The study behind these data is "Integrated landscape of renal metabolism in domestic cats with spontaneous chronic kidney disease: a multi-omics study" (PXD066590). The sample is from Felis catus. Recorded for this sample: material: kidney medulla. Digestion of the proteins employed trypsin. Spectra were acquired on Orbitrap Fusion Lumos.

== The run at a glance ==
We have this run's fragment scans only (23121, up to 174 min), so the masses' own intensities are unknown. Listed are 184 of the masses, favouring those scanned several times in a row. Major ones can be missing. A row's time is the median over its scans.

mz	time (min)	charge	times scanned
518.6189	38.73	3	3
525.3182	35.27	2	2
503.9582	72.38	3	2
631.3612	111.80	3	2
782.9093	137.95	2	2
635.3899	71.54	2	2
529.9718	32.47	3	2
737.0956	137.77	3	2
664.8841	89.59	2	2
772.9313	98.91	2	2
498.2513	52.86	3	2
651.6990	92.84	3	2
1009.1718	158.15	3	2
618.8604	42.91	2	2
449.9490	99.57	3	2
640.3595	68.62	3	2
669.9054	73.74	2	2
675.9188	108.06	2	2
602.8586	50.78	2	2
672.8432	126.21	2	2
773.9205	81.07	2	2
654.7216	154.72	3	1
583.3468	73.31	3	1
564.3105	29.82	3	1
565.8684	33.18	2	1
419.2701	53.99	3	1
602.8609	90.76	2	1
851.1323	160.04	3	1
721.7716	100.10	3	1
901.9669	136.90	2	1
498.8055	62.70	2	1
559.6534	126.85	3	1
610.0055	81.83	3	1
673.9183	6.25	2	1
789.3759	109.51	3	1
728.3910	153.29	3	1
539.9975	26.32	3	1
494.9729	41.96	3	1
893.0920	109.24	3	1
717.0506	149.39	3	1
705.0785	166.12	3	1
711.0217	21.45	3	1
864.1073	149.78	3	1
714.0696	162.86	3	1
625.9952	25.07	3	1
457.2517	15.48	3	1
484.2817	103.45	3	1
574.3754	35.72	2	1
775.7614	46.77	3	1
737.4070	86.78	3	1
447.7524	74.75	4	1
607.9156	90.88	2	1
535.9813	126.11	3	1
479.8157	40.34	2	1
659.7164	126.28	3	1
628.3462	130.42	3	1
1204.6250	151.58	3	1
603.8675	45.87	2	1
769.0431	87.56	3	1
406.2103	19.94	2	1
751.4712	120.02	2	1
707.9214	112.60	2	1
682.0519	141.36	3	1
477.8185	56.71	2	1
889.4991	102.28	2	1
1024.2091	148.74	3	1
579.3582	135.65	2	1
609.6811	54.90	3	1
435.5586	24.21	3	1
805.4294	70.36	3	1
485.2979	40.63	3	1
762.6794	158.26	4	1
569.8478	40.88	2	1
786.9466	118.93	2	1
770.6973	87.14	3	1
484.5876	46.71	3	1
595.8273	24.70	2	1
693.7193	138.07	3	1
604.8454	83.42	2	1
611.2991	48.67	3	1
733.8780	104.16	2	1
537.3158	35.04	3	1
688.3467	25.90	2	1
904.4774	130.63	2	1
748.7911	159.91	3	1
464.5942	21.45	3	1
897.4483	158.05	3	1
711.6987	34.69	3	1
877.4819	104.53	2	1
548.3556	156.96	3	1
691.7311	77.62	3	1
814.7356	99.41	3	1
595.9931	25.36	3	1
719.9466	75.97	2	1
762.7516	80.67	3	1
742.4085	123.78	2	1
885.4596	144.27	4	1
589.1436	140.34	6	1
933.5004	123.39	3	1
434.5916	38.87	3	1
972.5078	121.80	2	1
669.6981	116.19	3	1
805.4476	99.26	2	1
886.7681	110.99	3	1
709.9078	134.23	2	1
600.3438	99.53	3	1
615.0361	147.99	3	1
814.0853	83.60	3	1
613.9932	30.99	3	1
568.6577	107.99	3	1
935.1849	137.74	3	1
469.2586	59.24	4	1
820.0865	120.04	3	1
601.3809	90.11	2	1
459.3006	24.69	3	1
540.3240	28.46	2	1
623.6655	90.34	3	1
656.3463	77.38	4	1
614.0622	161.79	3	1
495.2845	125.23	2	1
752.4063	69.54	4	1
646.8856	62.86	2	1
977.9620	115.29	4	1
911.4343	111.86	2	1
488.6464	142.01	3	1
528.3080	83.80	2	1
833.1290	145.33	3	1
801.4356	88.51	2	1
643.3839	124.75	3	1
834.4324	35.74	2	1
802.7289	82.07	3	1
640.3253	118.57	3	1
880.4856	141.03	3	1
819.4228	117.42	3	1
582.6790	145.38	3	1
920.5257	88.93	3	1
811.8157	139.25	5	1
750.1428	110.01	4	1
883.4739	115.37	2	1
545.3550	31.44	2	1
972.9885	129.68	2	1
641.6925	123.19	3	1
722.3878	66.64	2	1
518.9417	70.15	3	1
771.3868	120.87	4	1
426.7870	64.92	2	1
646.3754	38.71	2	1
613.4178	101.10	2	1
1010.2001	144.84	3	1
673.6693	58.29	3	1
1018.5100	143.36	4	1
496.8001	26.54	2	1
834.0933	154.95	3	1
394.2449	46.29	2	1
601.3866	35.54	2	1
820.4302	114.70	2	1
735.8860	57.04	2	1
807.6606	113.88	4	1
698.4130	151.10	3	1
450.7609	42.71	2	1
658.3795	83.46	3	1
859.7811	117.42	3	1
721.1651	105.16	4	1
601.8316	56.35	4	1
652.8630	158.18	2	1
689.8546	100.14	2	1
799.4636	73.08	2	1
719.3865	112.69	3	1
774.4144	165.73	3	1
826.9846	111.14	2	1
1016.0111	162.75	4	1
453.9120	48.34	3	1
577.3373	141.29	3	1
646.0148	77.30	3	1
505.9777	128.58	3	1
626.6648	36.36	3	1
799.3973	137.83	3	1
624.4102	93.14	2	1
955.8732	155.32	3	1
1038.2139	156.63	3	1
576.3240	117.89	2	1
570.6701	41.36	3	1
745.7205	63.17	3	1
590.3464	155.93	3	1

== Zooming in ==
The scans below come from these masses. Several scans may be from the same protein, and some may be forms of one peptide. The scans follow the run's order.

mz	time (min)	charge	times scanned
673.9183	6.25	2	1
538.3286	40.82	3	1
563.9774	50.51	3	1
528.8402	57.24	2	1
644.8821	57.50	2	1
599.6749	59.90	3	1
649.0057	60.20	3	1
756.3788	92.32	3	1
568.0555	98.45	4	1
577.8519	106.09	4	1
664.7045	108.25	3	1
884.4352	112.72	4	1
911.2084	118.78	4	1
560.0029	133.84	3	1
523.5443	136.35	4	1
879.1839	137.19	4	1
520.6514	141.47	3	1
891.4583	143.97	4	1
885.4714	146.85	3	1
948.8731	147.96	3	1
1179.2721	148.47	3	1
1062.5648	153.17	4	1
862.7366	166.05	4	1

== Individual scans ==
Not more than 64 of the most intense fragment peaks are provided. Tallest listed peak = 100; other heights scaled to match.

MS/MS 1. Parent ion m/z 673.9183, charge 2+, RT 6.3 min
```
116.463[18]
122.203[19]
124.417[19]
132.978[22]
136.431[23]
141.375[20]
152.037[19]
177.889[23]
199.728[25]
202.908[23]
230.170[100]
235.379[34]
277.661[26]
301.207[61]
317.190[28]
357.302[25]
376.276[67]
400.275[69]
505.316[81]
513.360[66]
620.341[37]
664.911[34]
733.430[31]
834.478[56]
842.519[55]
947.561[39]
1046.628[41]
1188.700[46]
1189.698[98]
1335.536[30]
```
Annotated peaks:
ion	m/z
y1	376.28
y2	505.32
y3	620.34
y4	733.43
y5	834.48
y6	947.56
y7	1046.63
b1	301.21
b2	400.28
b3	513.36
b6	842.52
precursor-H2O²⁺	664.91
intact tag	230.17
Candidate peptides:
* (tmt)-AVLTIDEK(tmt): confident, 99%

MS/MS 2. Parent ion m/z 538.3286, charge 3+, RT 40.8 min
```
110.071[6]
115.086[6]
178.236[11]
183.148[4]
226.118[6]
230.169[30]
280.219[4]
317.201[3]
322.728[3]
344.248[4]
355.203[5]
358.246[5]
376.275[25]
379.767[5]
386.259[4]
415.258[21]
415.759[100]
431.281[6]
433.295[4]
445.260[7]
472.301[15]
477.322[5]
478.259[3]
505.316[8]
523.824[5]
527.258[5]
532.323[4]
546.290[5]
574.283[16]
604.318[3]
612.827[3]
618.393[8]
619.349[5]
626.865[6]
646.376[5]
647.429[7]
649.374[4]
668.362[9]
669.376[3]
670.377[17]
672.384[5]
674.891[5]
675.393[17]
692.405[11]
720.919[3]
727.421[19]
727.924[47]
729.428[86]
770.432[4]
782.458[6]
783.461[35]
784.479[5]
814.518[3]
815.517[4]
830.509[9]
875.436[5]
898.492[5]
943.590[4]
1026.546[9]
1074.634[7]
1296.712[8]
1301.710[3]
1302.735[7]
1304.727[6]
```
Annotated peaks:
ion	m/z
y1	376.28
y3	670.38
y4	783.46
y5	898.49
y7	1026.55
b2²⁺	322.73
b3²⁺	358.25
b4	830.51
b4²⁺	415.76
b5	943.59
b5²⁺	472.30
b6	1074.63
b7²⁺	619.35
precursor-H2O³⁺	532.32
intact tag	230.17
Candidate peptides:
* (tmt)-K(tmt)GADIMYK(tmt): confident, 99%

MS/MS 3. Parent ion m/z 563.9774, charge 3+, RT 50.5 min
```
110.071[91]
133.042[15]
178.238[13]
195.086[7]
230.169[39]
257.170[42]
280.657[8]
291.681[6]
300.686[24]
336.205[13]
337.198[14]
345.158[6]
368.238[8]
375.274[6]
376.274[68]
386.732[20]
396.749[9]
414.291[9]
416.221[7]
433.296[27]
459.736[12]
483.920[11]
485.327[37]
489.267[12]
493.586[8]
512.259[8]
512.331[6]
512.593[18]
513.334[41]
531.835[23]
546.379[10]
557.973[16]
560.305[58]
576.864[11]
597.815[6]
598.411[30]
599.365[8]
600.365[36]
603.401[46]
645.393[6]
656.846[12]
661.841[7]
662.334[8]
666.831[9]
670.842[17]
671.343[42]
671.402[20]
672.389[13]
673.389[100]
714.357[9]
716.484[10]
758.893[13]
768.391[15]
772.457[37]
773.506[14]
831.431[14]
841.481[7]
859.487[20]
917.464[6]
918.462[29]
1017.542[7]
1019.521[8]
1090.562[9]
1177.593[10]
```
Annotated peaks:
ion	m/z
y1	376.27
y2	513.33
y2²⁺	257.17
y3	600.37
y3²⁺	300.69
y4	671.40
y4²⁺	336.21
y5	831.43
y5²⁺	416.22
y6	918.46
y6²⁺	459.74
b2	489.27
b3	560.31
b4	673.39
b5	772.46
b6	859.49
b7	1019.52
b8	1090.56
b9	1177.59
y3-H2O²⁺	291.68
b6-H2O	841.48
a4	645.39
precursor-H2O³⁺	557.97
int C(cam)AL	345.16
H immonium	110.07
C(cam) immonium	133.04
intact tag	230.17
Candidate peptides:
* (tmt)-VC(cam)ALVSC(cam)ASHK(tmt): confident, 99%

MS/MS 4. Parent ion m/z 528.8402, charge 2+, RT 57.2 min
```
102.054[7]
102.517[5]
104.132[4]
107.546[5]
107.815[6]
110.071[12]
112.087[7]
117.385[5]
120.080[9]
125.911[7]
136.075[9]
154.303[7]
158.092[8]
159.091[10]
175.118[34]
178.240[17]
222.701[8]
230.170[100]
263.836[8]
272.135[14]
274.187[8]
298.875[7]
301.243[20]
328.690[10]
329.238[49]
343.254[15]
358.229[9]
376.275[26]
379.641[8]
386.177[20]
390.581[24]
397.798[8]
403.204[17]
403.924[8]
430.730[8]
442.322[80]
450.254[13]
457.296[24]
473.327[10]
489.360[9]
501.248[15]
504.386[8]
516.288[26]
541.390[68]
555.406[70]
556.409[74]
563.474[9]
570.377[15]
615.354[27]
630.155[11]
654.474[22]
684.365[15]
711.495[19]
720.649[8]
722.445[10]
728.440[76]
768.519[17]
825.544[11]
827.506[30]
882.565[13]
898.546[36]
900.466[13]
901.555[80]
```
Annotated peaks:
ion	m/z
y1	175.12
y5	403.20
y6	516.29
y7	615.35
y8	728.44
b1	329.24
b2	442.32
b3	541.39
b4	654.47
b5	711.50
b6	768.52
b7	825.54
b8	882.57
y1-NH3	158.09
y3-NH3	272.14
y5-NH3	386.18
a1	301.24
R-NH3 immonium	112.09
intact tag	230.17
Candidate peptides:
* (tmt)-VLVIGGGGR: confident, 99%

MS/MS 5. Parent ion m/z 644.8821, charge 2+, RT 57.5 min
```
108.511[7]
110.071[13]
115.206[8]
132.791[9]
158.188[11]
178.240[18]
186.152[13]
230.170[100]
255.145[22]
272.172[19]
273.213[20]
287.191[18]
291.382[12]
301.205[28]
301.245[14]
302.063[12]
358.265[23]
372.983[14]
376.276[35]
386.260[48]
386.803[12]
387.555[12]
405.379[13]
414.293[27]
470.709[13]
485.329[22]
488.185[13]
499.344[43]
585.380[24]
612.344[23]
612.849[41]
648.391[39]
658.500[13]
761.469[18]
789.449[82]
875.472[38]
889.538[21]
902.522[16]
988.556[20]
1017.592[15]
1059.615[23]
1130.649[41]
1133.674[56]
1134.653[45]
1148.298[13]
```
Annotated peaks:
ion	m/z
y2	272.17
y7	875.47
y8	988.56
b1	301.21
b2	414.29
b3	485.33
b4	648.39
b5	761.47
b6	889.54
b7	1017.59
y2-NH3	255.15
a1	273.21
intact tag	230.17
Candidate peptides:
* (tmt)-AIAYLQQPR: confident, 99%

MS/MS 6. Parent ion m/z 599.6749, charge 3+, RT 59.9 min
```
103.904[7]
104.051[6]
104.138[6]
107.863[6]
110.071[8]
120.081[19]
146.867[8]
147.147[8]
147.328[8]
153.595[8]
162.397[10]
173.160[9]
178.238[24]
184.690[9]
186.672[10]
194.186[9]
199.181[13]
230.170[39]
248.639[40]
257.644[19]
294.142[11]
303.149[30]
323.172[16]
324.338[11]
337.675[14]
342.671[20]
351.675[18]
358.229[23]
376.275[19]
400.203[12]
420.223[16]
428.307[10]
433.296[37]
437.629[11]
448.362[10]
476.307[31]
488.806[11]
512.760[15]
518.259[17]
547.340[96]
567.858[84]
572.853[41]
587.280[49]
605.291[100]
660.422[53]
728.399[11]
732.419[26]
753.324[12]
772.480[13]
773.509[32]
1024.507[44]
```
Annotated peaks:
ion	m/z
y1	376.28
y2	433.30
y3	547.34
y4	660.42
y5	773.51
b1	358.23
b2	518.26
b3	605.29
b7	1024.51
b3-H2O	587.28
int PPQ	323.17
int PPPQ	420.22
intact tag	230.17
Candidate peptides:
* (tmt)-QC(cam)SPPPQLLNGK(tmt): confident, 99%

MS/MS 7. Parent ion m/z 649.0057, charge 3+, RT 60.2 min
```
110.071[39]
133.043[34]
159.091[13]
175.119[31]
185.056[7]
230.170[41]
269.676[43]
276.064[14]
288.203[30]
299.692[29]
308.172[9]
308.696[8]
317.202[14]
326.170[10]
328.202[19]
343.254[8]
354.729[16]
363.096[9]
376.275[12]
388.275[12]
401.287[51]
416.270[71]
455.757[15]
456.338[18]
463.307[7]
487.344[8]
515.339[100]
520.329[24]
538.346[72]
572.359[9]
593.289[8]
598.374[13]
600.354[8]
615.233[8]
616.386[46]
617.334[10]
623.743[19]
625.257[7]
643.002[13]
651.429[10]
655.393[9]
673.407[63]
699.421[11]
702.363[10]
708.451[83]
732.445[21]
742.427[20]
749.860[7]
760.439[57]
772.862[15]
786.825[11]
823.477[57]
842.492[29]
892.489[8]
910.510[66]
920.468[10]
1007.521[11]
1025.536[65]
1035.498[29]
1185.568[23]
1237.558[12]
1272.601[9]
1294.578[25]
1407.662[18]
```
Annotated peaks:
ion	m/z
y1	175.12
y2	288.20
y3	401.29
y4	538.35
y4²⁺	269.68
y5	651.43
y6	708.45
y6²⁺	354.73
y7	823.48
y8	910.51
y8²⁺	455.76
y9	1025.54
y10	1185.57
y10²⁺	593.29
y11	1272.60
b1	317.20
b2	416.27
b3	515.34
b4	616.39
b5	673.41
b6	760.44
b7	920.47
b8	1035.50
b10	1237.56
b11	1294.58
b12	1407.66
b13²⁺	772.86
y9-H2O	1007.52
b4-H2O	598.37
b5-H2O	655.39
b6-H2O	742.43
a2	388.28
a3	487.34
a6	732.45
precursor-H2O³⁺	643.00
int C(cam)D	276.06
int GLH	308.17
int SC(cam)D	363.10
H immonium	110.07
C(cam) immonium	133.04
intact tag	230.17
Candidate peptides:
* (tmt)-SVVTGSC(cam)DSDGLHIIR: confident, 99%

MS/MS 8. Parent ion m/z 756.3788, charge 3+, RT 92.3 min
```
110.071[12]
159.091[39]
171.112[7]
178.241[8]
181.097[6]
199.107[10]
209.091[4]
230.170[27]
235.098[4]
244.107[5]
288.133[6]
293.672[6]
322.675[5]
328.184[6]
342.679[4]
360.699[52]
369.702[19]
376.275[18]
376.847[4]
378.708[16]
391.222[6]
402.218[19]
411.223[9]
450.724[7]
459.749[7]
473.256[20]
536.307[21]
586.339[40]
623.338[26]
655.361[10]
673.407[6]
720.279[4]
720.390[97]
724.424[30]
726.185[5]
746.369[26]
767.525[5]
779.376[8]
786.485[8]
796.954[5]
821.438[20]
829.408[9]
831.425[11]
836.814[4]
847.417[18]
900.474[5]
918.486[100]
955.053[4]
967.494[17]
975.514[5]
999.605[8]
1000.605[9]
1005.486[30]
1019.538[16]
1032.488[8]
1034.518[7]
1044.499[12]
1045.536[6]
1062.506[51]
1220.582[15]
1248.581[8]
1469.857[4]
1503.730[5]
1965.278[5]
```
Annotated peaks:
ion	m/z
y1	376.28
y2	536.31
y3	623.34
y4	720.39
y4²⁺	360.70
y5	821.44
y5²⁺	411.22
y6	918.49
y6²⁺	459.75
y7	1019.54
b2	402.22
b3	473.26
b4	586.34
b5	746.37
b6	847.42
b8	1005.49
b9	1062.51
b10	1248.58
y6-H2O	900.47
b6-H2O	829.41
b9-H2O	1044.50
a9	1034.52
int TP-CO	171.11
int TP-H2O	181.10
int TP	199.11
int GW	244.11
int WT	288.13
W immonium	159.09
intact tag	230.17
Candidate peptides:
* (tmt)-GDAIC(cam)TASGWTPTPSC(cam)K(tmt): confident, 99%

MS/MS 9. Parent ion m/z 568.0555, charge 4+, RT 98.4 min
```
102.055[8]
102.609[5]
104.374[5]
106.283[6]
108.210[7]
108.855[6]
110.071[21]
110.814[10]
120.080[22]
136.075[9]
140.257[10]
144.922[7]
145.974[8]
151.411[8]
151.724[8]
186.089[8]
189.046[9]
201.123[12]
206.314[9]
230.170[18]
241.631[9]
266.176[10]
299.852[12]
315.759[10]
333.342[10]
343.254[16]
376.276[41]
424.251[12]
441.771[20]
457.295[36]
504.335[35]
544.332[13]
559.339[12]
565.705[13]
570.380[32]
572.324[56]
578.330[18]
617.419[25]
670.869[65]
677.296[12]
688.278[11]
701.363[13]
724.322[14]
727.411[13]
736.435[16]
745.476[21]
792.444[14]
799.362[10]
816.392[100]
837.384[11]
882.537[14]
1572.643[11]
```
Annotated peaks:
ion	m/z
y1	376.28
y2	504.34
y3	617.42
y4	745.48
y5	882.54
y5²⁺	441.77
y7²⁺	578.33
y9²⁺	670.87
y10²⁺	727.41
b1	343.25
b2	457.30
b3	572.32
b4	701.36
b5	816.39
b5-NH3	799.36
a3	544.33
int GQ	186.09
E immonium	102.06
H immonium	110.07
intact tag	230.17
Candidate peptides:
* (tmt)-LNDEDLGQC(cam)LHQIQK(tmt): confident, 99%

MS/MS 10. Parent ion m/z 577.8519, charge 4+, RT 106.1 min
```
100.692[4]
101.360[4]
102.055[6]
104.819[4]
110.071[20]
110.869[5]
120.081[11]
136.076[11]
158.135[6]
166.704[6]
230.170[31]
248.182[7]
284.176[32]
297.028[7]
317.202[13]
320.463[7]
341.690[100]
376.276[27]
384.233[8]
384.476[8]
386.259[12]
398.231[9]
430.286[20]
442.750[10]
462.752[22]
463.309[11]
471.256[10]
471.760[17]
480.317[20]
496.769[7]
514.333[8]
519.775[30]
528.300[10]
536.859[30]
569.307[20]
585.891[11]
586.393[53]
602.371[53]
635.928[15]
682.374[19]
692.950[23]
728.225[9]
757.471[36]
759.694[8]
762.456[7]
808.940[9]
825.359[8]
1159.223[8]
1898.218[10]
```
Annotated peaks:
ion	m/z
y1	376.28
y3	602.37
y4²⁺	480.32
y5²⁺	536.86
y6²⁺	586.39
y7²⁺	635.93
y8²⁺	692.95
y9²⁺	757.47
b1	317.20
b2	430.29
b3²⁺	284.18
b4	682.37
b4²⁺	341.69
b5²⁺	398.23
b6²⁺	462.75
b7²⁺	519.78
b8²⁺	569.31
E immonium	102.06
H immonium	110.07
intact tag	230.17
Candidate peptides:
* (tmt)-SIHDIENVVLK(tmt)PEK(tmt): confident, 99%

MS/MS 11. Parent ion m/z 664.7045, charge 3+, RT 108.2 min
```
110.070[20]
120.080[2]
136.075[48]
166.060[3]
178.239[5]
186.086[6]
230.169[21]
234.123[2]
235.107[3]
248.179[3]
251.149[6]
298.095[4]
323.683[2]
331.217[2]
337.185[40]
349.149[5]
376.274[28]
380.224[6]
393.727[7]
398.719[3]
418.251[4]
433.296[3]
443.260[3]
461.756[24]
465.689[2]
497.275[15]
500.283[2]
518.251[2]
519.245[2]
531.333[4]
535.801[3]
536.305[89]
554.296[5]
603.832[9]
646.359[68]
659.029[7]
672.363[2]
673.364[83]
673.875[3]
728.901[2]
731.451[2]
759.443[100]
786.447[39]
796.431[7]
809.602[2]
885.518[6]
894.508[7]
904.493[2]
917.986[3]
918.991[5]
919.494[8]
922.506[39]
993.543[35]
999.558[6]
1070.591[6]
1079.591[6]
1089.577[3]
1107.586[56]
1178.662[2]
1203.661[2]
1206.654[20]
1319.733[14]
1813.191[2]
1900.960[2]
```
Annotated peaks:
ion	m/z
y1	376.27
y2	536.31
y3	673.36
y3²⁺	337.19
y4	786.45
y4²⁺	393.73
y5	885.52
y5²⁺	443.26
y6	999.56
y6²⁺	500.28
y7	1070.59
y7²⁺	535.80
y9²⁺	673.88
b1	331.22
b2	418.25
b3	531.33
b4	646.36
b5	759.44
b6	922.51
b7	993.54
b8	1107.59
b9	1206.65
b10	1319.73
b11²⁺	728.90
b6-H2O	904.49
b8-H2O	1089.58
a5	731.45
a6	894.51
a8	1079.59
a9	1178.66
precursor-NH3³⁺	659.03
int AN	186.09
int YA	235.11
int IH	251.15
int HC(cam)	298.10
int YAN	349.15
H immonium	110.07
Y immonium	136.08
intact tag	230.17
Candidate peptides:
* (tmt)-TSLDLYANVIHC(cam)K(tmt): confident, 99%

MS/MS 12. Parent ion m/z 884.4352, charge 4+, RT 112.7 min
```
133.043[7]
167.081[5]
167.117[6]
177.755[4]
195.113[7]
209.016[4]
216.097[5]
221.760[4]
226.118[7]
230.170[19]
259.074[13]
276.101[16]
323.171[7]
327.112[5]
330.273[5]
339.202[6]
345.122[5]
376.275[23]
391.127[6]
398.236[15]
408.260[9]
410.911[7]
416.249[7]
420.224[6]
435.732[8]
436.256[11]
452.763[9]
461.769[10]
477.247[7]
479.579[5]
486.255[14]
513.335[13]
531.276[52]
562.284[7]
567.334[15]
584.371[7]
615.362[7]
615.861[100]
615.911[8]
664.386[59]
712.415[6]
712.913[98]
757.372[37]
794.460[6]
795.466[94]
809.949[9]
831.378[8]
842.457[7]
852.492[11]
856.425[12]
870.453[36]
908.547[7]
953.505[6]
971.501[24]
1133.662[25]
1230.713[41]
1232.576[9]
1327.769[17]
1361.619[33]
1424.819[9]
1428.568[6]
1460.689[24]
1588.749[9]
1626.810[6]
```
Annotated peaks:
ion	m/z
y1	376.28
y2	513.34
y3	584.37
y5	795.47
y5²⁺	398.24
y6	908.55
y8	1133.66
y8²⁺	567.33
y9	1230.71
y9²⁺	615.86
y9³⁺	410.91
y10	1327.77
y10²⁺	664.39
y11	1424.82
y11²⁺	712.91
b1	416.25
b2	531.28
b4	757.37
b5	870.45
b6	971.50
b8	1232.58
b9	1361.62
b10	1460.69
b11	1588.75
a5	842.46
int PP-CO	167.12
int PP	195.11
int QS	216.10
int PQ	226.12
int QM(ox)	276.10
int PPQ	323.17
int SC(cam)P-H2O	327.11
int PQI	339.20
int SC(cam)P	345.12
int C(cam)TE	391.13
int PPPQ	420.22
int PPQI	436.26
C(cam) immonium	133.04
intact tag	230.17
Candidate peptides:
* (tmt)-WDPELTC(cam)TEVQM(ox)QSC(cam)PPPPQIPNAHK(tmt): confident, 99%

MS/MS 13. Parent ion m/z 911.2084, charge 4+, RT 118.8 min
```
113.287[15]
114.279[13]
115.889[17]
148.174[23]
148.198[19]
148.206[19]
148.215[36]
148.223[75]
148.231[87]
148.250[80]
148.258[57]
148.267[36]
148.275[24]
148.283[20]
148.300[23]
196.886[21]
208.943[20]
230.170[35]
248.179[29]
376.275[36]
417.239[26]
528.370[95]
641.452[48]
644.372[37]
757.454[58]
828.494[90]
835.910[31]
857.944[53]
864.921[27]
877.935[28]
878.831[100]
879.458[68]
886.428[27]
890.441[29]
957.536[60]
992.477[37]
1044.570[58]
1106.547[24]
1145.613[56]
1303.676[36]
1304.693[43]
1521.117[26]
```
Annotated peaks:
ion	m/z
y5	644.37
y6	757.45
y7	828.49
y8	957.54
y9	1044.57
y10	1145.61
y12	1303.68
b3	528.37
b4	641.45
b13²⁺	835.91
b14²⁺	886.43
b16²⁺	992.48
intact tag	230.17
Candidate peptides:
* K(tmt)AVLASMDNENMHTPDIGGQGTTSEAIQDIIR: probable, 85%

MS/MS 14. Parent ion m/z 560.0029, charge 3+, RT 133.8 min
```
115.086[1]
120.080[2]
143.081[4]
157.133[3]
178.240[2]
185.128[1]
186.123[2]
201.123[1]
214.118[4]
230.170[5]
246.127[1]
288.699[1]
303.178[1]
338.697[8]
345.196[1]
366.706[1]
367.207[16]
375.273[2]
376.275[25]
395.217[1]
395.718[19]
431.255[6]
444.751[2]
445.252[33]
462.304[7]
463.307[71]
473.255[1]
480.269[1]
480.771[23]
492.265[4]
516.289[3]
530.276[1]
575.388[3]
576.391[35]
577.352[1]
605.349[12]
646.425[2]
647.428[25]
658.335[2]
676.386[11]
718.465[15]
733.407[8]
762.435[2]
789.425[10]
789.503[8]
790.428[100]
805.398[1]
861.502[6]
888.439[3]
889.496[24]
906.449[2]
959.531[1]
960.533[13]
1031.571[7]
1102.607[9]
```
Annotated peaks:
ion	m/z
y1	376.28
y2	463.31
y3	576.39
y3²⁺	288.70
y4	647.43
y5	718.47
y6	789.50
b1	345.20
b2	492.27
b3	605.35
b4	676.39
b5	733.41
b6	790.43
b7	889.50
b8	960.53
b9	1031.57
b10	1102.61
a3	577.35
a6	762.44
a7	861.50
int AA-CO	115.09
int AA	143.08
int LA-CO	157.13
int LA	185.13
int IS	201.12
int GGV	214.12
F immonium	120.08
intact tag	230.17
Candidate peptides:
* (tmt)-DFLAGGVAAAISK(tmt): confident, 99%

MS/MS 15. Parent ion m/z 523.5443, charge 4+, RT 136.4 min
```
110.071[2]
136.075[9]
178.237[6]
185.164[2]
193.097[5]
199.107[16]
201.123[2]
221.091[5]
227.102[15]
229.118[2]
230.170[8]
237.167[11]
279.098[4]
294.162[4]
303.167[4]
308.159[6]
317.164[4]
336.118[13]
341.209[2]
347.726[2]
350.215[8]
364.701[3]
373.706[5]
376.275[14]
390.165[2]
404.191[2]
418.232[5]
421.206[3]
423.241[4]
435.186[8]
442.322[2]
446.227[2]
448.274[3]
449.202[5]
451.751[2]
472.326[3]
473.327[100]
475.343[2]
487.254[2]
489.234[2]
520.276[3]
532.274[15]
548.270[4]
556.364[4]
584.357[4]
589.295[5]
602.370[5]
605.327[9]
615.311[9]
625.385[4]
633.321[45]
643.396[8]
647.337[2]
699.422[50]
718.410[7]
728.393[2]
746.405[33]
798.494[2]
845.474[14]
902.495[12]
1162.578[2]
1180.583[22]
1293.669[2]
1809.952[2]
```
Annotated peaks:
ion	m/z
y1	376.28
y2	473.33
y2²⁺	237.17
y3	602.37
y4	699.42
y4²⁺	350.22
y5	798.49
b2	418.23
b3	532.27
b4	633.32
b5	746.41
b6	845.47
b7	902.50
b9	1180.58
b10	1293.67
y3-H2O	584.36
y4-H2O²⁺	341.21
b4-H2O	615.31
b5-H2O	728.39
b9-H2O	1162.58
a4	605.33
a5	718.41
int GY-CO	193.10
int PE-CO	199.11
int DL-CO	201.12
int GY	221.09
int PE	227.10
int DL	229.12
int YD	279.10
int GYD	336.12
int VGYD	435.19
int GYDL	449.20
Y immonium	136.08
intact tag	230.17
Candidate peptides:
* (tmt)-GMNTLVGYDLVPEPK(tmt): confident, 99%

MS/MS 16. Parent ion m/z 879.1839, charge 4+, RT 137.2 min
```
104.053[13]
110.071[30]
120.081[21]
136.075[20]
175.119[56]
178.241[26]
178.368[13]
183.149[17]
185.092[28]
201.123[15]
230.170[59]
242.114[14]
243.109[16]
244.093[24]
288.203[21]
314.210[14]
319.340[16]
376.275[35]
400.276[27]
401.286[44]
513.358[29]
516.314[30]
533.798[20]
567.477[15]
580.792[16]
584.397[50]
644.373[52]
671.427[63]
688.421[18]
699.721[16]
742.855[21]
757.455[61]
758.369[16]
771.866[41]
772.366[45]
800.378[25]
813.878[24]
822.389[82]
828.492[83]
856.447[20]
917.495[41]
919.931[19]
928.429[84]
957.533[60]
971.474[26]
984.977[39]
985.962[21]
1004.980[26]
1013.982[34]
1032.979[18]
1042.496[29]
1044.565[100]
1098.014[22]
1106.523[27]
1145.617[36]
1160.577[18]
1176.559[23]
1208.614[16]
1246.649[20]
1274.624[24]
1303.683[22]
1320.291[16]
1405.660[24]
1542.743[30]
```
Compared with scan 13, the neutral mass is about 128.10 Da lighter. The peaks in common include that scan's y5, y6, y7, y8, y9, y10 and y12. Shifted by that mass, divided by the ion's charge: that scan's b3 to 400.28 (b2 here), b4 to 513.36 (b3 here), b13²⁺ to 771.87 (b12²⁺ here), b14²⁺ to 822.39 (b13²⁺ here), b16²⁺ to 928.43 (b15²⁺ here).
Annotated peaks:
ion	m/z
y1	175.12
y2	288.20
y3	401.29
y4	516.31
y5	644.37
y6	757.46
y7	828.49
y8	957.53
y9	1044.57
y10	1145.62
y12	1303.68
b2	400.28
b3	513.36
b4	584.40
b5	671.43
b7	917.50
b9	1160.58
b10	1274.62
b11	1405.66
b12²⁺	771.87
b13²⁺	822.39
b15²⁺	928.43
b16²⁺	984.98
b13-NH3²⁺	813.88
b18-H2O²⁺	1032.98
int GGQ	243.11
int NE	244.09
M immonium	104.05
H immonium	110.07
intact tag	230.17
b12²⁺ 13C	772.37
Candidate peptides:
* (tmt)-AVLASMDNENMHTPDIGGQGTTSEAIQDIIR: confident, 99%

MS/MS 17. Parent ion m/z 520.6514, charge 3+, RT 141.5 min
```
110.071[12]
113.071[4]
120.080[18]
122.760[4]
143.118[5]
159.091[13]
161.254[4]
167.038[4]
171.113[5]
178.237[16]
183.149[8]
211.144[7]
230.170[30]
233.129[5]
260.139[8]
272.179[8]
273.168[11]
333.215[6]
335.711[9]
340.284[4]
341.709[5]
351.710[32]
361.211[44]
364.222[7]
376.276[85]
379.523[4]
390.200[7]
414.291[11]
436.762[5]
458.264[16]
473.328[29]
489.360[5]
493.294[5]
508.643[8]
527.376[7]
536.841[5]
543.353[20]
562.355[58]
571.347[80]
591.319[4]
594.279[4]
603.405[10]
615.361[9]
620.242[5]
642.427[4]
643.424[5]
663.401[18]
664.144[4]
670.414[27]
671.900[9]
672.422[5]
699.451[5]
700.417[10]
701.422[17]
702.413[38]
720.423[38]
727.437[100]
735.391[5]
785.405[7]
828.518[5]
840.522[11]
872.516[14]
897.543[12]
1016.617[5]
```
Annotated peaks:
ion	m/z
y1	376.28
y2	562.36
y3	663.40
y4	720.42
b1	361.21
b2	458.26
b3	571.35
b4	670.41
b5	727.44
b6	840.52
b7	897.54
y2-NH3²⁺	273.17
y4-H2O	702.41
y4-H2O²⁺	351.71
y6-H2O	872.52
y6-H2O²⁺	436.76
a1	333.22
a3	543.35
int GL-CO	143.12
int GL	171.11
int PI-CO	183.15
int PI	211.14
W immonium	159.09
intact tag	230.17
Candidate peptides:
* (tmt)-MPIVGLGTWK(tmt): confident, 99%

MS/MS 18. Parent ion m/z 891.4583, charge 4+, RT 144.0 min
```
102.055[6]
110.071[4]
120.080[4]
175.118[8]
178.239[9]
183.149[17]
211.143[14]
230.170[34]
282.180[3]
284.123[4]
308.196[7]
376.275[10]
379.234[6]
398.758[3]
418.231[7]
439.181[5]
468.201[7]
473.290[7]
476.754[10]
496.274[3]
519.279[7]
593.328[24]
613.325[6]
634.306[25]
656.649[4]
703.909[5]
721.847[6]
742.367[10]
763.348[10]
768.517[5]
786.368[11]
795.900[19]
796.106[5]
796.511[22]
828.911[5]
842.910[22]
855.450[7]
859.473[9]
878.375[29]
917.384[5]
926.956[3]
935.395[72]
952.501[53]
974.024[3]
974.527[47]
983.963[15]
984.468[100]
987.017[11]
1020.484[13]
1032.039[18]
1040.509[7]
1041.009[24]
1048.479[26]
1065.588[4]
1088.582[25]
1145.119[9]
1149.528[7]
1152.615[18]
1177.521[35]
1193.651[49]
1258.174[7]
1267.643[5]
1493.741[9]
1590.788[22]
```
Annotated peaks:
ion	m/z
y1	175.12
y5	613.33
y6	742.37
y7	855.45
y8	952.50
y8²⁺	476.75
y9	1065.59
y10	1152.62
y11	1267.64
y13	1493.74
y14	1590.79
y14²⁺	795.90
y15²⁺	974.53
y16²⁺	1032.04
y17²⁺	1088.58
y18²⁺	1145.12
y19²⁺	1193.65
y19³⁺	796.11
y20²⁺	1258.17
b2	418.23
b3	519.28
b4	634.31
b5	763.35
b6	878.38
b7	935.40
b8	1048.48
b9	1177.52
b14²⁺	987.02
b7-H2O	917.38
a8	1020.48
a9	1149.53
int PI-CO	183.15
int PI	211.14
int PPED	439.18
int DK(tmt)	473.29
int PIIDK(tmt)	796.51
E immonium	102.06
H immonium	110.07
intact tag	230.17
Candidate peptides:
* (tmt)-GMTDEDGLEPIIDK(tmt)PPEDSLPLEMLGHR: confident, 99%

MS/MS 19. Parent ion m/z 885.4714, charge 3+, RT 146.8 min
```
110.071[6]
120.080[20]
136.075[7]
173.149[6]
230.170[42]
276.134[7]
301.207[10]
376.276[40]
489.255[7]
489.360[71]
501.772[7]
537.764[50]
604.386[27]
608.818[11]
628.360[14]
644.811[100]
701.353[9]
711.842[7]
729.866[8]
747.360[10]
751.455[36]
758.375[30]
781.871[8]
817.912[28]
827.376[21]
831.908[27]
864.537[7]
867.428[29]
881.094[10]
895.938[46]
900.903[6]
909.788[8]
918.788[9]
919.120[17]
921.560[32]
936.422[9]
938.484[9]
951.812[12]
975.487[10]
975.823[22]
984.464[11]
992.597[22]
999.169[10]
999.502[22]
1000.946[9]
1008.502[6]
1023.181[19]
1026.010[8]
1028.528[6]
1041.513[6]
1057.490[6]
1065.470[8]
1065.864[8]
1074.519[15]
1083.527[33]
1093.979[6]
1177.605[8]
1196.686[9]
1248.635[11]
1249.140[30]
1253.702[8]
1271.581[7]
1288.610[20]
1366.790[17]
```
Annotated peaks:
ion	m/z
y1	376.28
y2	489.36
y3	604.39
y4	751.46
y5	864.54
y6	921.56
y7	992.60
y9	1196.69
y10	1253.70
y11	1366.79
y20²⁺	1177.61
b1	301.21
b8	1074.52
b8²⁺	537.76
b10	1288.61
b10²⁺	644.81
b11²⁺	701.35
b12²⁺	729.87
b13²⁺	758.38
b14²⁺	831.91
b15²⁺	867.43
b16²⁺	895.94
b18²⁺	1026.01
b19²⁺	1083.53
b4-NH3	628.36
b8-NH3	1057.49
b10-NH3	1271.58
int GFA	276.13
F immonium	120.08
intact tag	230.17
Candidate peptides:
* (tmt)-ATSRPGC(cam)DVDLGGFAGLFDLK(tmt): confident, 99%

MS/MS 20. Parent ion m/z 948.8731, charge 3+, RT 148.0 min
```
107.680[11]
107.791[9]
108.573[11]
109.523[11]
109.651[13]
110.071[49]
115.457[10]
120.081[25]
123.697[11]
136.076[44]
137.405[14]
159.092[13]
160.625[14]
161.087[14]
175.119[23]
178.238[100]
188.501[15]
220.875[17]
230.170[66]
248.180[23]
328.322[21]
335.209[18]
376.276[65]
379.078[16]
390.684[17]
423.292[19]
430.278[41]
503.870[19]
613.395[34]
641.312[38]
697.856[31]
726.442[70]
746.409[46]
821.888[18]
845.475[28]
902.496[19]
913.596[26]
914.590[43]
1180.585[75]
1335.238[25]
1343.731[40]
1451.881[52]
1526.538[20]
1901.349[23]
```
Annotated peaks:
ion	m/z
y1	175.12
y4	430.28
y9²⁺	613.40
y11	1451.88
y11²⁺	726.44
b5	746.41
b6	845.48
b7	902.50
b9	1180.59
Y immonium	136.08
intact tag	230.17
Candidate peptides:
* (tmt)-GMNTLVGYDLVPEPK(tmt)IIDAALR at M+1: probable, 90%

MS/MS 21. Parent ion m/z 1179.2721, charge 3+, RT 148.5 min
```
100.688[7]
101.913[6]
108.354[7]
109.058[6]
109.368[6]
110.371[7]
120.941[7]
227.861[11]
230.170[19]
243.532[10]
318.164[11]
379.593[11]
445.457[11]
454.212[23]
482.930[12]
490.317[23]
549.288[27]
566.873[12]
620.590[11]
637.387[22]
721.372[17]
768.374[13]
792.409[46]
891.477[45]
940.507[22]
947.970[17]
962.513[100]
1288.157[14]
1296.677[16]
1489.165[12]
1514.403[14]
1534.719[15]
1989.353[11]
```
Annotated peaks:
ion	m/z
y3	490.32
y4	637.39
y7	940.51
y10	1296.68
y15²⁺	947.97
b3	549.29
b5	721.37
b6	792.41
b7	891.48
b8	962.51
int PPVC(cam)	454.21
intact tag	230.17
Candidate peptides:
* (tmt)-FGDATAVAPPVC(cam)LLPNSHYEQVMTAFGGK(tmt): probable, 90%

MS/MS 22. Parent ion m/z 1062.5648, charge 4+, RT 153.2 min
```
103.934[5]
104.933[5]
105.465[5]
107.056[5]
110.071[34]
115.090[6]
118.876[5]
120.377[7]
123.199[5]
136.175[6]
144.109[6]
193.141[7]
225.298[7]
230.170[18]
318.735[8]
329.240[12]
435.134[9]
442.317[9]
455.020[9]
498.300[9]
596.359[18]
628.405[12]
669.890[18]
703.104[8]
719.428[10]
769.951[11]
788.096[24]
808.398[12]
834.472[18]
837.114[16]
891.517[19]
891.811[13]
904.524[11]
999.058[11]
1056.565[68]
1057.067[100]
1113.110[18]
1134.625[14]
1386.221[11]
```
Annotated peaks:
ion	m/z
y6	904.52
y8	1134.63
b5²⁺	498.30
b7²⁺	596.36
b8²⁺	669.89
b9²⁺	719.43
b10²⁺	769.95
b11²⁺	834.47
b14²⁺	999.06
b15²⁺	1056.57
b16²⁺	1113.11
b17³⁺	788.10
b18³⁺	837.11
b20²⁺	1386.22
H immonium	110.07
intact tag	230.17
b15²⁺ 13C	1057.07
Candidate peptides:
* (tmt)-SASYK(tmt)PVFVTEITDDLHFYVQDVETGTQLEK(tmt): probable, 90%

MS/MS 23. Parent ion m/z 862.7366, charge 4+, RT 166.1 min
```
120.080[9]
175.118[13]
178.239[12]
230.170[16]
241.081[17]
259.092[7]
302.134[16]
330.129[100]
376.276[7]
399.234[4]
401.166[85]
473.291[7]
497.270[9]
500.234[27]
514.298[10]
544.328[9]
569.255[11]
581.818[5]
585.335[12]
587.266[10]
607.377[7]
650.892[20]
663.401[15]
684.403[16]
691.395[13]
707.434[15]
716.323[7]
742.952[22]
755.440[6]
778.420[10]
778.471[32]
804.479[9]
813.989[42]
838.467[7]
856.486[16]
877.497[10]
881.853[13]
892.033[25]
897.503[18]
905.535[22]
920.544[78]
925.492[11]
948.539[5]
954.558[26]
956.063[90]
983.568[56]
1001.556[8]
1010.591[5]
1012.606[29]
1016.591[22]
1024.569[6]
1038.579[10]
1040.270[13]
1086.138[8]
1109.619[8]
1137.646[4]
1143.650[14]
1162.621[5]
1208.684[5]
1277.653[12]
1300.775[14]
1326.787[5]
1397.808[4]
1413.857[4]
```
Annotated peaks:
ion	m/z
y1	175.12
y4	514.30
y5	585.34
y6	684.40
y7	755.44
y8	856.49
y9²⁺	607.38
y10	1300.78
y10²⁺	650.89
y11	1413.86
y11²⁺	707.43
y12²⁺	742.95
y13²⁺	778.47
y14²⁺	813.99
y16²⁺	892.03
y17²⁺	920.54
y18²⁺	956.06
y19²⁺	1012.61
y20²⁺	1086.14
y21²⁺	1143.65
y22³⁺	881.85
y23³⁺	905.54
y24³⁺	954.56
y25³⁺	983.57
y26³⁺	1016.59
y27³⁺	1040.27
b2	259.09
b3	330.13
b4	401.17
b5	500.23
b6	587.27
b9	1162.62
b9²⁺	581.82
b10	1277.65
y3-H2O	399.23
y4-NH3	497.27
b2-H2O	241.08
b6-H2O	569.26
b7-H2O	716.32
a3	302.13
int K(tmt)D	473.29
int AK(tmt)D	544.33
int SFAK(tmt)	663.40
int FAK(tmt)D	691.40
F immonium	120.08
intact tag	230.17
Candidate peptides:
* (ac)-TDAAVSFAK(tmt)DFLAGGVAAAISK(tmt)TAVAPIER: confident, 99%

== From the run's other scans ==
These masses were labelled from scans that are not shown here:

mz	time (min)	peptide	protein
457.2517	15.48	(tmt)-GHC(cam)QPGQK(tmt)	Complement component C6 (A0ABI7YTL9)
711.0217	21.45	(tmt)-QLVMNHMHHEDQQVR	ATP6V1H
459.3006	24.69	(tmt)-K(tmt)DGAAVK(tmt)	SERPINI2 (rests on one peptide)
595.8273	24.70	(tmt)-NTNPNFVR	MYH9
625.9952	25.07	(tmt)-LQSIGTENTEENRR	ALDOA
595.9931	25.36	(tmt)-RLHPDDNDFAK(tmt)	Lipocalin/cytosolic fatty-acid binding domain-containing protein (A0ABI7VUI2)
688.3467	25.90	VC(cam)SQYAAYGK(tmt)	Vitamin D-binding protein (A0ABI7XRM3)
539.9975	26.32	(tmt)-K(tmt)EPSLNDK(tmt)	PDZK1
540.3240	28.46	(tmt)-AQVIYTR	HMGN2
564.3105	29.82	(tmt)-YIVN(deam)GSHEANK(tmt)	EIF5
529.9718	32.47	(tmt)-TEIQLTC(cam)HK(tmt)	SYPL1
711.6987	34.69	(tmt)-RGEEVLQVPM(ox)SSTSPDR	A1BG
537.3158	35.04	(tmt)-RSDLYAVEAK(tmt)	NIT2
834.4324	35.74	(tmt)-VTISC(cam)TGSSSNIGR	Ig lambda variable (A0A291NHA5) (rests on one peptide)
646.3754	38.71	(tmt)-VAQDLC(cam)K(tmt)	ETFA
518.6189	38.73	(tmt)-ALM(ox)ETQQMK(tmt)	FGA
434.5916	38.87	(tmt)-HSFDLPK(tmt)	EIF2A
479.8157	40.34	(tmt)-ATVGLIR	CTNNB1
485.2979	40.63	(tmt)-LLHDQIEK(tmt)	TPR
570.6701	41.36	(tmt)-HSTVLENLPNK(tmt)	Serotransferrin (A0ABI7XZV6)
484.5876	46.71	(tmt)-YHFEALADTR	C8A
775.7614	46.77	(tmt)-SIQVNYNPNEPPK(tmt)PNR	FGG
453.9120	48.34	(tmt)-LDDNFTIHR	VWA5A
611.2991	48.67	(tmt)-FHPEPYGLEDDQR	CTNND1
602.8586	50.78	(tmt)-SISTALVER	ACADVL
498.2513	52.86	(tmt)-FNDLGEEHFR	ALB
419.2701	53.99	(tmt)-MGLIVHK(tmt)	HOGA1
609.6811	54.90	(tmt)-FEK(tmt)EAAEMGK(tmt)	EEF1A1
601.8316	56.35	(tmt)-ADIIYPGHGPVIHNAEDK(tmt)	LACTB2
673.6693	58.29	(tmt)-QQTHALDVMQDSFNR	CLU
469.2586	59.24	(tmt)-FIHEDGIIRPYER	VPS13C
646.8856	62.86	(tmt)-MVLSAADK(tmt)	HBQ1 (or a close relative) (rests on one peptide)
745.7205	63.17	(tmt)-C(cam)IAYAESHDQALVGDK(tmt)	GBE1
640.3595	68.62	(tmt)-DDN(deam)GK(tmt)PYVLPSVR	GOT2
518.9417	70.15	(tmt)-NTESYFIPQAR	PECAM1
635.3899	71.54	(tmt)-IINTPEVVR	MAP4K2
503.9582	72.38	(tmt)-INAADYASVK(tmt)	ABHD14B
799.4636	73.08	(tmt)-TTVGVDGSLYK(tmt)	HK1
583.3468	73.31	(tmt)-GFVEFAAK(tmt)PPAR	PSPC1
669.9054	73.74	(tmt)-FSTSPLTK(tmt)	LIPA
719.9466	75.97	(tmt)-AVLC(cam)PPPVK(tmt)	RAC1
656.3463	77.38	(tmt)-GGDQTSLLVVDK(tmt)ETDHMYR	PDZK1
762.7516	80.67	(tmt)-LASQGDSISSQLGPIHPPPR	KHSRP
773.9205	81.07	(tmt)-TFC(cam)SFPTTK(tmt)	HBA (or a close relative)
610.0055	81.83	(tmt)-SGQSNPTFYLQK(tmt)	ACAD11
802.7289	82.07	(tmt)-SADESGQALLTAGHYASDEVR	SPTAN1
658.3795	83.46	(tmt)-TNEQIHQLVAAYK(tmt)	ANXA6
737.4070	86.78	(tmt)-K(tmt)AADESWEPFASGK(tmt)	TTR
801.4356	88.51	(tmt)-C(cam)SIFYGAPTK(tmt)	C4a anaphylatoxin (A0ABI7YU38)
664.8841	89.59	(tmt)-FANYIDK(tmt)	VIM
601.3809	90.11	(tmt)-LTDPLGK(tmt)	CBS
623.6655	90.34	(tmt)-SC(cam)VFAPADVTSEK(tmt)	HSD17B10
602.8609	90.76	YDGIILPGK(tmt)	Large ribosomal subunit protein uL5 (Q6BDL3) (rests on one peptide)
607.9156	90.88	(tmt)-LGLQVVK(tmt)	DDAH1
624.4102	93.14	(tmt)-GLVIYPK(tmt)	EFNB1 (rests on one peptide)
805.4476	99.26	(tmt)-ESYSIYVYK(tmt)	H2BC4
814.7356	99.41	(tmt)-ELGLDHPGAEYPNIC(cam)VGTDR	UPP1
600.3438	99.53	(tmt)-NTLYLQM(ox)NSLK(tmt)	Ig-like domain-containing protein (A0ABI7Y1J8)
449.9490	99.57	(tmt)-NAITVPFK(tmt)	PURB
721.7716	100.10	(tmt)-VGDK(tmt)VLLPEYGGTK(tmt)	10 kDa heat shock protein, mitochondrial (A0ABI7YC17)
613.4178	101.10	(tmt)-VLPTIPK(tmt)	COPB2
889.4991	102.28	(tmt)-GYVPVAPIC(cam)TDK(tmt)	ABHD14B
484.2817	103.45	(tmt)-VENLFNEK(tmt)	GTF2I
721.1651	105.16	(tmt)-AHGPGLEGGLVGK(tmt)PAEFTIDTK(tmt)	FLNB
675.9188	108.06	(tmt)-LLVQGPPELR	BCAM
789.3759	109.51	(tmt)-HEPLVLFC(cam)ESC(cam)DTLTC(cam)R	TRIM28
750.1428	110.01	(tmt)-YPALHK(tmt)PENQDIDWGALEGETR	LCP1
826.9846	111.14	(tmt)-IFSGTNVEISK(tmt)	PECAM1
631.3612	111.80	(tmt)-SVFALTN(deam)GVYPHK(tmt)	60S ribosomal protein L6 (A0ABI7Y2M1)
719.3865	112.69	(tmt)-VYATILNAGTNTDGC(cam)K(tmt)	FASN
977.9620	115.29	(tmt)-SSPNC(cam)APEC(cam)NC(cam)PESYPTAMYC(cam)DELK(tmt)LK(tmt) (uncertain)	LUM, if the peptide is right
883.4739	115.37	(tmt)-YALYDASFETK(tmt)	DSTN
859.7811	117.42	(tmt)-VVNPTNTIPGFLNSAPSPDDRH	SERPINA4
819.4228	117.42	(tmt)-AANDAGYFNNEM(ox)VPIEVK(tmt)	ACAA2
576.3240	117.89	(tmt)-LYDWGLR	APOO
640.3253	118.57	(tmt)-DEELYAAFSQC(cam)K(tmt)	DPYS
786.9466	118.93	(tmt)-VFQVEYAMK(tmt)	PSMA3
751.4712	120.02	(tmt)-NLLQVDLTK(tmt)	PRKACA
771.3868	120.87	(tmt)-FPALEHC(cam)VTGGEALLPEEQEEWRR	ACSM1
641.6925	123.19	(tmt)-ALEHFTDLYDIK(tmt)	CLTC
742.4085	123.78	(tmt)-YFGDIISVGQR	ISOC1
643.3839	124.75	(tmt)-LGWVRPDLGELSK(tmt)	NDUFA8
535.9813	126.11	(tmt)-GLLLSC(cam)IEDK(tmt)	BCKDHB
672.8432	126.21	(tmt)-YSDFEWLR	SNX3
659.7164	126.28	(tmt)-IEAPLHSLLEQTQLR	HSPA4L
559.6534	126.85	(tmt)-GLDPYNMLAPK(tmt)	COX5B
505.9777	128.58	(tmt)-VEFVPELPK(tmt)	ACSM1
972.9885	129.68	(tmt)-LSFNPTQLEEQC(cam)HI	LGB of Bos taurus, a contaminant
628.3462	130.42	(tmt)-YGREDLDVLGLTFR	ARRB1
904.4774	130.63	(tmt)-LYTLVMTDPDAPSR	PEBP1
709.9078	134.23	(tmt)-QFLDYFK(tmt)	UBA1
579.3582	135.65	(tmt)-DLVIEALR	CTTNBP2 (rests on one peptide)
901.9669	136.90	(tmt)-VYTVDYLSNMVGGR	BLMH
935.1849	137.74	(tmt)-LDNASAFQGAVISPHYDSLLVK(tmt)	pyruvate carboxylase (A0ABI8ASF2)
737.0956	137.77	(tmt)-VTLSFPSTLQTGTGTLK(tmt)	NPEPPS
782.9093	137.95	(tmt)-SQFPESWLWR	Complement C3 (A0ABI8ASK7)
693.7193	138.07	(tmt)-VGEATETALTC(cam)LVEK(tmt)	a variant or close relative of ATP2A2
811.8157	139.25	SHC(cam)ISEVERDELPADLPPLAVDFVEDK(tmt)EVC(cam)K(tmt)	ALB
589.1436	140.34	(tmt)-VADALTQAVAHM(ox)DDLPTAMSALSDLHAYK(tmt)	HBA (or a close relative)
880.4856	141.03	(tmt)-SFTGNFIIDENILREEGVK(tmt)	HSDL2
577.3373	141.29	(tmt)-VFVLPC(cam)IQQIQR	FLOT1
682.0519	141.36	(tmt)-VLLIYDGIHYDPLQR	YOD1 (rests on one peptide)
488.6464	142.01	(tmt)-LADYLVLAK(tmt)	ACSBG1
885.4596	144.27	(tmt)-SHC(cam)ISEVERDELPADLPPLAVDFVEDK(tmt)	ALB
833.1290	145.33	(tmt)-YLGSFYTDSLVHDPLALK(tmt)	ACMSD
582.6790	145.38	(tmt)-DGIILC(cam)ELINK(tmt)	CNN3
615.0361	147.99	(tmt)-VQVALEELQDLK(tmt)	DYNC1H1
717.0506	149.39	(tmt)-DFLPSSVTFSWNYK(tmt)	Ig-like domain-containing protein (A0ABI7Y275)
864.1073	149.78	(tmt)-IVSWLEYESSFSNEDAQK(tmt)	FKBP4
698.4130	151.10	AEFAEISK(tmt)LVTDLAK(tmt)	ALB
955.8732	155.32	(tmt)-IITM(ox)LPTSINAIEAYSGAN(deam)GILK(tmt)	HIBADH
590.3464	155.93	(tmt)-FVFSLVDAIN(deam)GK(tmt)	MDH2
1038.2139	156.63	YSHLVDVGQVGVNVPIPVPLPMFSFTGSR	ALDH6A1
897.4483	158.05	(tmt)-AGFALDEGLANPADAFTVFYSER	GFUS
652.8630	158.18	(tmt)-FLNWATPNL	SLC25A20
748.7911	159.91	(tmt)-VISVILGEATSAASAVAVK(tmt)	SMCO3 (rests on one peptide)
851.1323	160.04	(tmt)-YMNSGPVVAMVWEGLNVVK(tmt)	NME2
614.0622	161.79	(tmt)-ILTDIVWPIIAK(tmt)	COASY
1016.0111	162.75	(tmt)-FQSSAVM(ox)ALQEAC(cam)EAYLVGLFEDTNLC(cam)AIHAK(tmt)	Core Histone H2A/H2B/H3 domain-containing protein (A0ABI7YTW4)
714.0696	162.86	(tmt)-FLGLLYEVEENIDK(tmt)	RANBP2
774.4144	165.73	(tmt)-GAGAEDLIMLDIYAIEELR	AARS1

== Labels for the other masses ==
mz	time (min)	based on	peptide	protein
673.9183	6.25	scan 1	(tmt)-AVLTIDEK(tmt)	SERPINA4
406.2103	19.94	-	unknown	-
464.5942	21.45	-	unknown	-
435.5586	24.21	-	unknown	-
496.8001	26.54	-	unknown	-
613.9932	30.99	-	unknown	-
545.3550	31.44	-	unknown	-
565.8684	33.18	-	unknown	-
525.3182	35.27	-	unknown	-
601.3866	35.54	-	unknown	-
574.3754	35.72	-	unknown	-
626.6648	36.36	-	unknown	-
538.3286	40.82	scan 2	(tmt)-K(tmt)GADIMYK(tmt)	ADP/ATP translocase (A0ABI7VVB3)
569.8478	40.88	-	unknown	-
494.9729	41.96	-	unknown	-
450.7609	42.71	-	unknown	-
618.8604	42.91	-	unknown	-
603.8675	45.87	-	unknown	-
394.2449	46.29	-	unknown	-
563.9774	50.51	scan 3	(tmt)-VC(cam)ALVSC(cam)ASHK(tmt)	AKR1B1
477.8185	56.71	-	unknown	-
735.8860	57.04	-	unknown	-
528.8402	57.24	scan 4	(tmt)-VLVIGGGGR	GART
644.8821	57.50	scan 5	(tmt)-AIAYLQQPR	GART
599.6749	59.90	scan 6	(tmt)-QC(cam)SPPPQLLNGK(tmt)	CFH
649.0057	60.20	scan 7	(tmt)-SVVTGSC(cam)DSDGLHIIR	CUBN
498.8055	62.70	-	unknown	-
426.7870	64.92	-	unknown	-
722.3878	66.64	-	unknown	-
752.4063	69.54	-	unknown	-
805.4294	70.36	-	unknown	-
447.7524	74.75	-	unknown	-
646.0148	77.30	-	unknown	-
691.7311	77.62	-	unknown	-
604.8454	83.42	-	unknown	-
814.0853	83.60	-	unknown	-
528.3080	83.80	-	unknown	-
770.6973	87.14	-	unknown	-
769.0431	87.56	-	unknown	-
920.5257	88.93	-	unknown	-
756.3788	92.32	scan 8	(tmt)-GDAIC(cam)TASGWTPTPSC(cam)K(tmt)	CFH
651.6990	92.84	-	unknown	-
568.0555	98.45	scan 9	(tmt)-LNDEDLGQC(cam)LHQIQK(tmt)	CUBN
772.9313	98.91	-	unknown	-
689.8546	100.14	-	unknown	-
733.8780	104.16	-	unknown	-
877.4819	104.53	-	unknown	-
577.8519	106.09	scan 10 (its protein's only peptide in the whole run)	(tmt)-SIHDIENVVLK(tmt)PEK(tmt)	CALCRL (rests on one peptide)
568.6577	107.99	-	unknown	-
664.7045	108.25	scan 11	(tmt)-TSLDLYANVIHC(cam)K(tmt)	IDH3G
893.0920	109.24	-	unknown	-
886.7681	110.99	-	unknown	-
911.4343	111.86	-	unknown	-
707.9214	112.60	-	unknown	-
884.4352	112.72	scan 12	(tmt)-WDPELTC(cam)TEVQM(ox)QSC(cam)PPPPQIPNAHK(tmt)	CFH
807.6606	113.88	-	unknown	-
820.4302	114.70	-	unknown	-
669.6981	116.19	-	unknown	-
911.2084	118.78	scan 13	K(tmt)AVLASMDNENMHTPDIGGQGTTSEAIQDIIR	IDH3G
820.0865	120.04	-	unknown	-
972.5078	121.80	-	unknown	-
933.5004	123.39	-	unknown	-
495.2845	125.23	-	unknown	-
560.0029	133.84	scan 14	(tmt)-DFLAGGVAAAISK(tmt)	a variant or close relative of ADP/ATP translocase (A0ABI7VVB3)
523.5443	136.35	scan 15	(tmt)-GMNTLVGYDLVPEPK(tmt)	COX5A
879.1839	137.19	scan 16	(tmt)-AVLASMDNENMHTPDIGGQGTTSEAIQDIIR	IDH3G
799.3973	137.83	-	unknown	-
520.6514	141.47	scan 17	(tmt)-MPIVGLGTWK(tmt)	AKR1B1
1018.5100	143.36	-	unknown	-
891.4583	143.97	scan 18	(tmt)-GMTDEDGLEPIIDK(tmt)PPEDSLPLEMLGHR	ITIH1
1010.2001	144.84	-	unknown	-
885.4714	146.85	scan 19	(tmt)-ATSRPGC(cam)DVDLGGFAGLFDLK(tmt)	GART
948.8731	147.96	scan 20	(tmt)-GMNTLVGYDLVPEPK(tmt)IIDAALR at M+1	COX5A
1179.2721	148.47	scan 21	(tmt)-FGDATAVAPPVC(cam)LLPNSHYEQVMTAFGGK(tmt)	HACL1
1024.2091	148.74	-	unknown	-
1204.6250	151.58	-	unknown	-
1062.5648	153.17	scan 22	(tmt)-SASYK(tmt)PVFVTEITDDLHFYVQDVETGTQLEK(tmt)	SND1
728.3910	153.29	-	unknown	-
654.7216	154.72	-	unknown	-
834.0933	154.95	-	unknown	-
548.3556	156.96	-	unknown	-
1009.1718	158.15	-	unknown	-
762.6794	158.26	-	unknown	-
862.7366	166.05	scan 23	(ac)-TDAAVSFAK(tmt)DFLAGGVAAAISK(tmt)TAVAPIER	a variant or close relative of ADP/ATP translocase (A0ABI7VVB3)
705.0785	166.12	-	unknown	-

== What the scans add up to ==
- Scans 2, 14 and 23: 3 peptides of ADP/ATP translocase (A0ABI7VVB3) or of its close relatives.
- Scans 3 and 17: 2 peptides of NADP-dependent oxidoreductase domain-containing protein (AKR1B1, A0ABI7WVV4). These scans cover residues 13-22 and 298-308 of its 316 residues.
- Scans 4, 5 and 19: 3 peptides of Trifunctional purine biosynthetic protein adenosine-3 (GART, A0ABI7YY15). These scans cover residues 5-13, 425-433 and 460-480 of its 1009 residues.
- Scans 6, 8 and 12: 3 peptides of Sushi domain-containing protein (CFH, A0ABI7ZF47). These scans cover residues 247-263, 628-639 and 796-821 of its 1181 residues.
- Scans 7 and 9: 2 peptides of Cubilin (CUBN, A0ABI7YTC7). These scans cover residues 70-84 and 2968-2983 of its 3620 residues.
- Scans 11, 13 and 16: 3 peptides of Isocitrate dehydrogenase [NAD] subunit, mitochondrial (IDH3G, A0ABI7VT04). These scans cover residues 135-147 and 348-379 of its 391 residues.
- Scans 15 and 20: 2 peptides of Cytochrome c oxidase subunit 5A, mitochondrial (COX5A, A0ABI7ZZN3). These scans cover residues 36-57 of its 113 residues.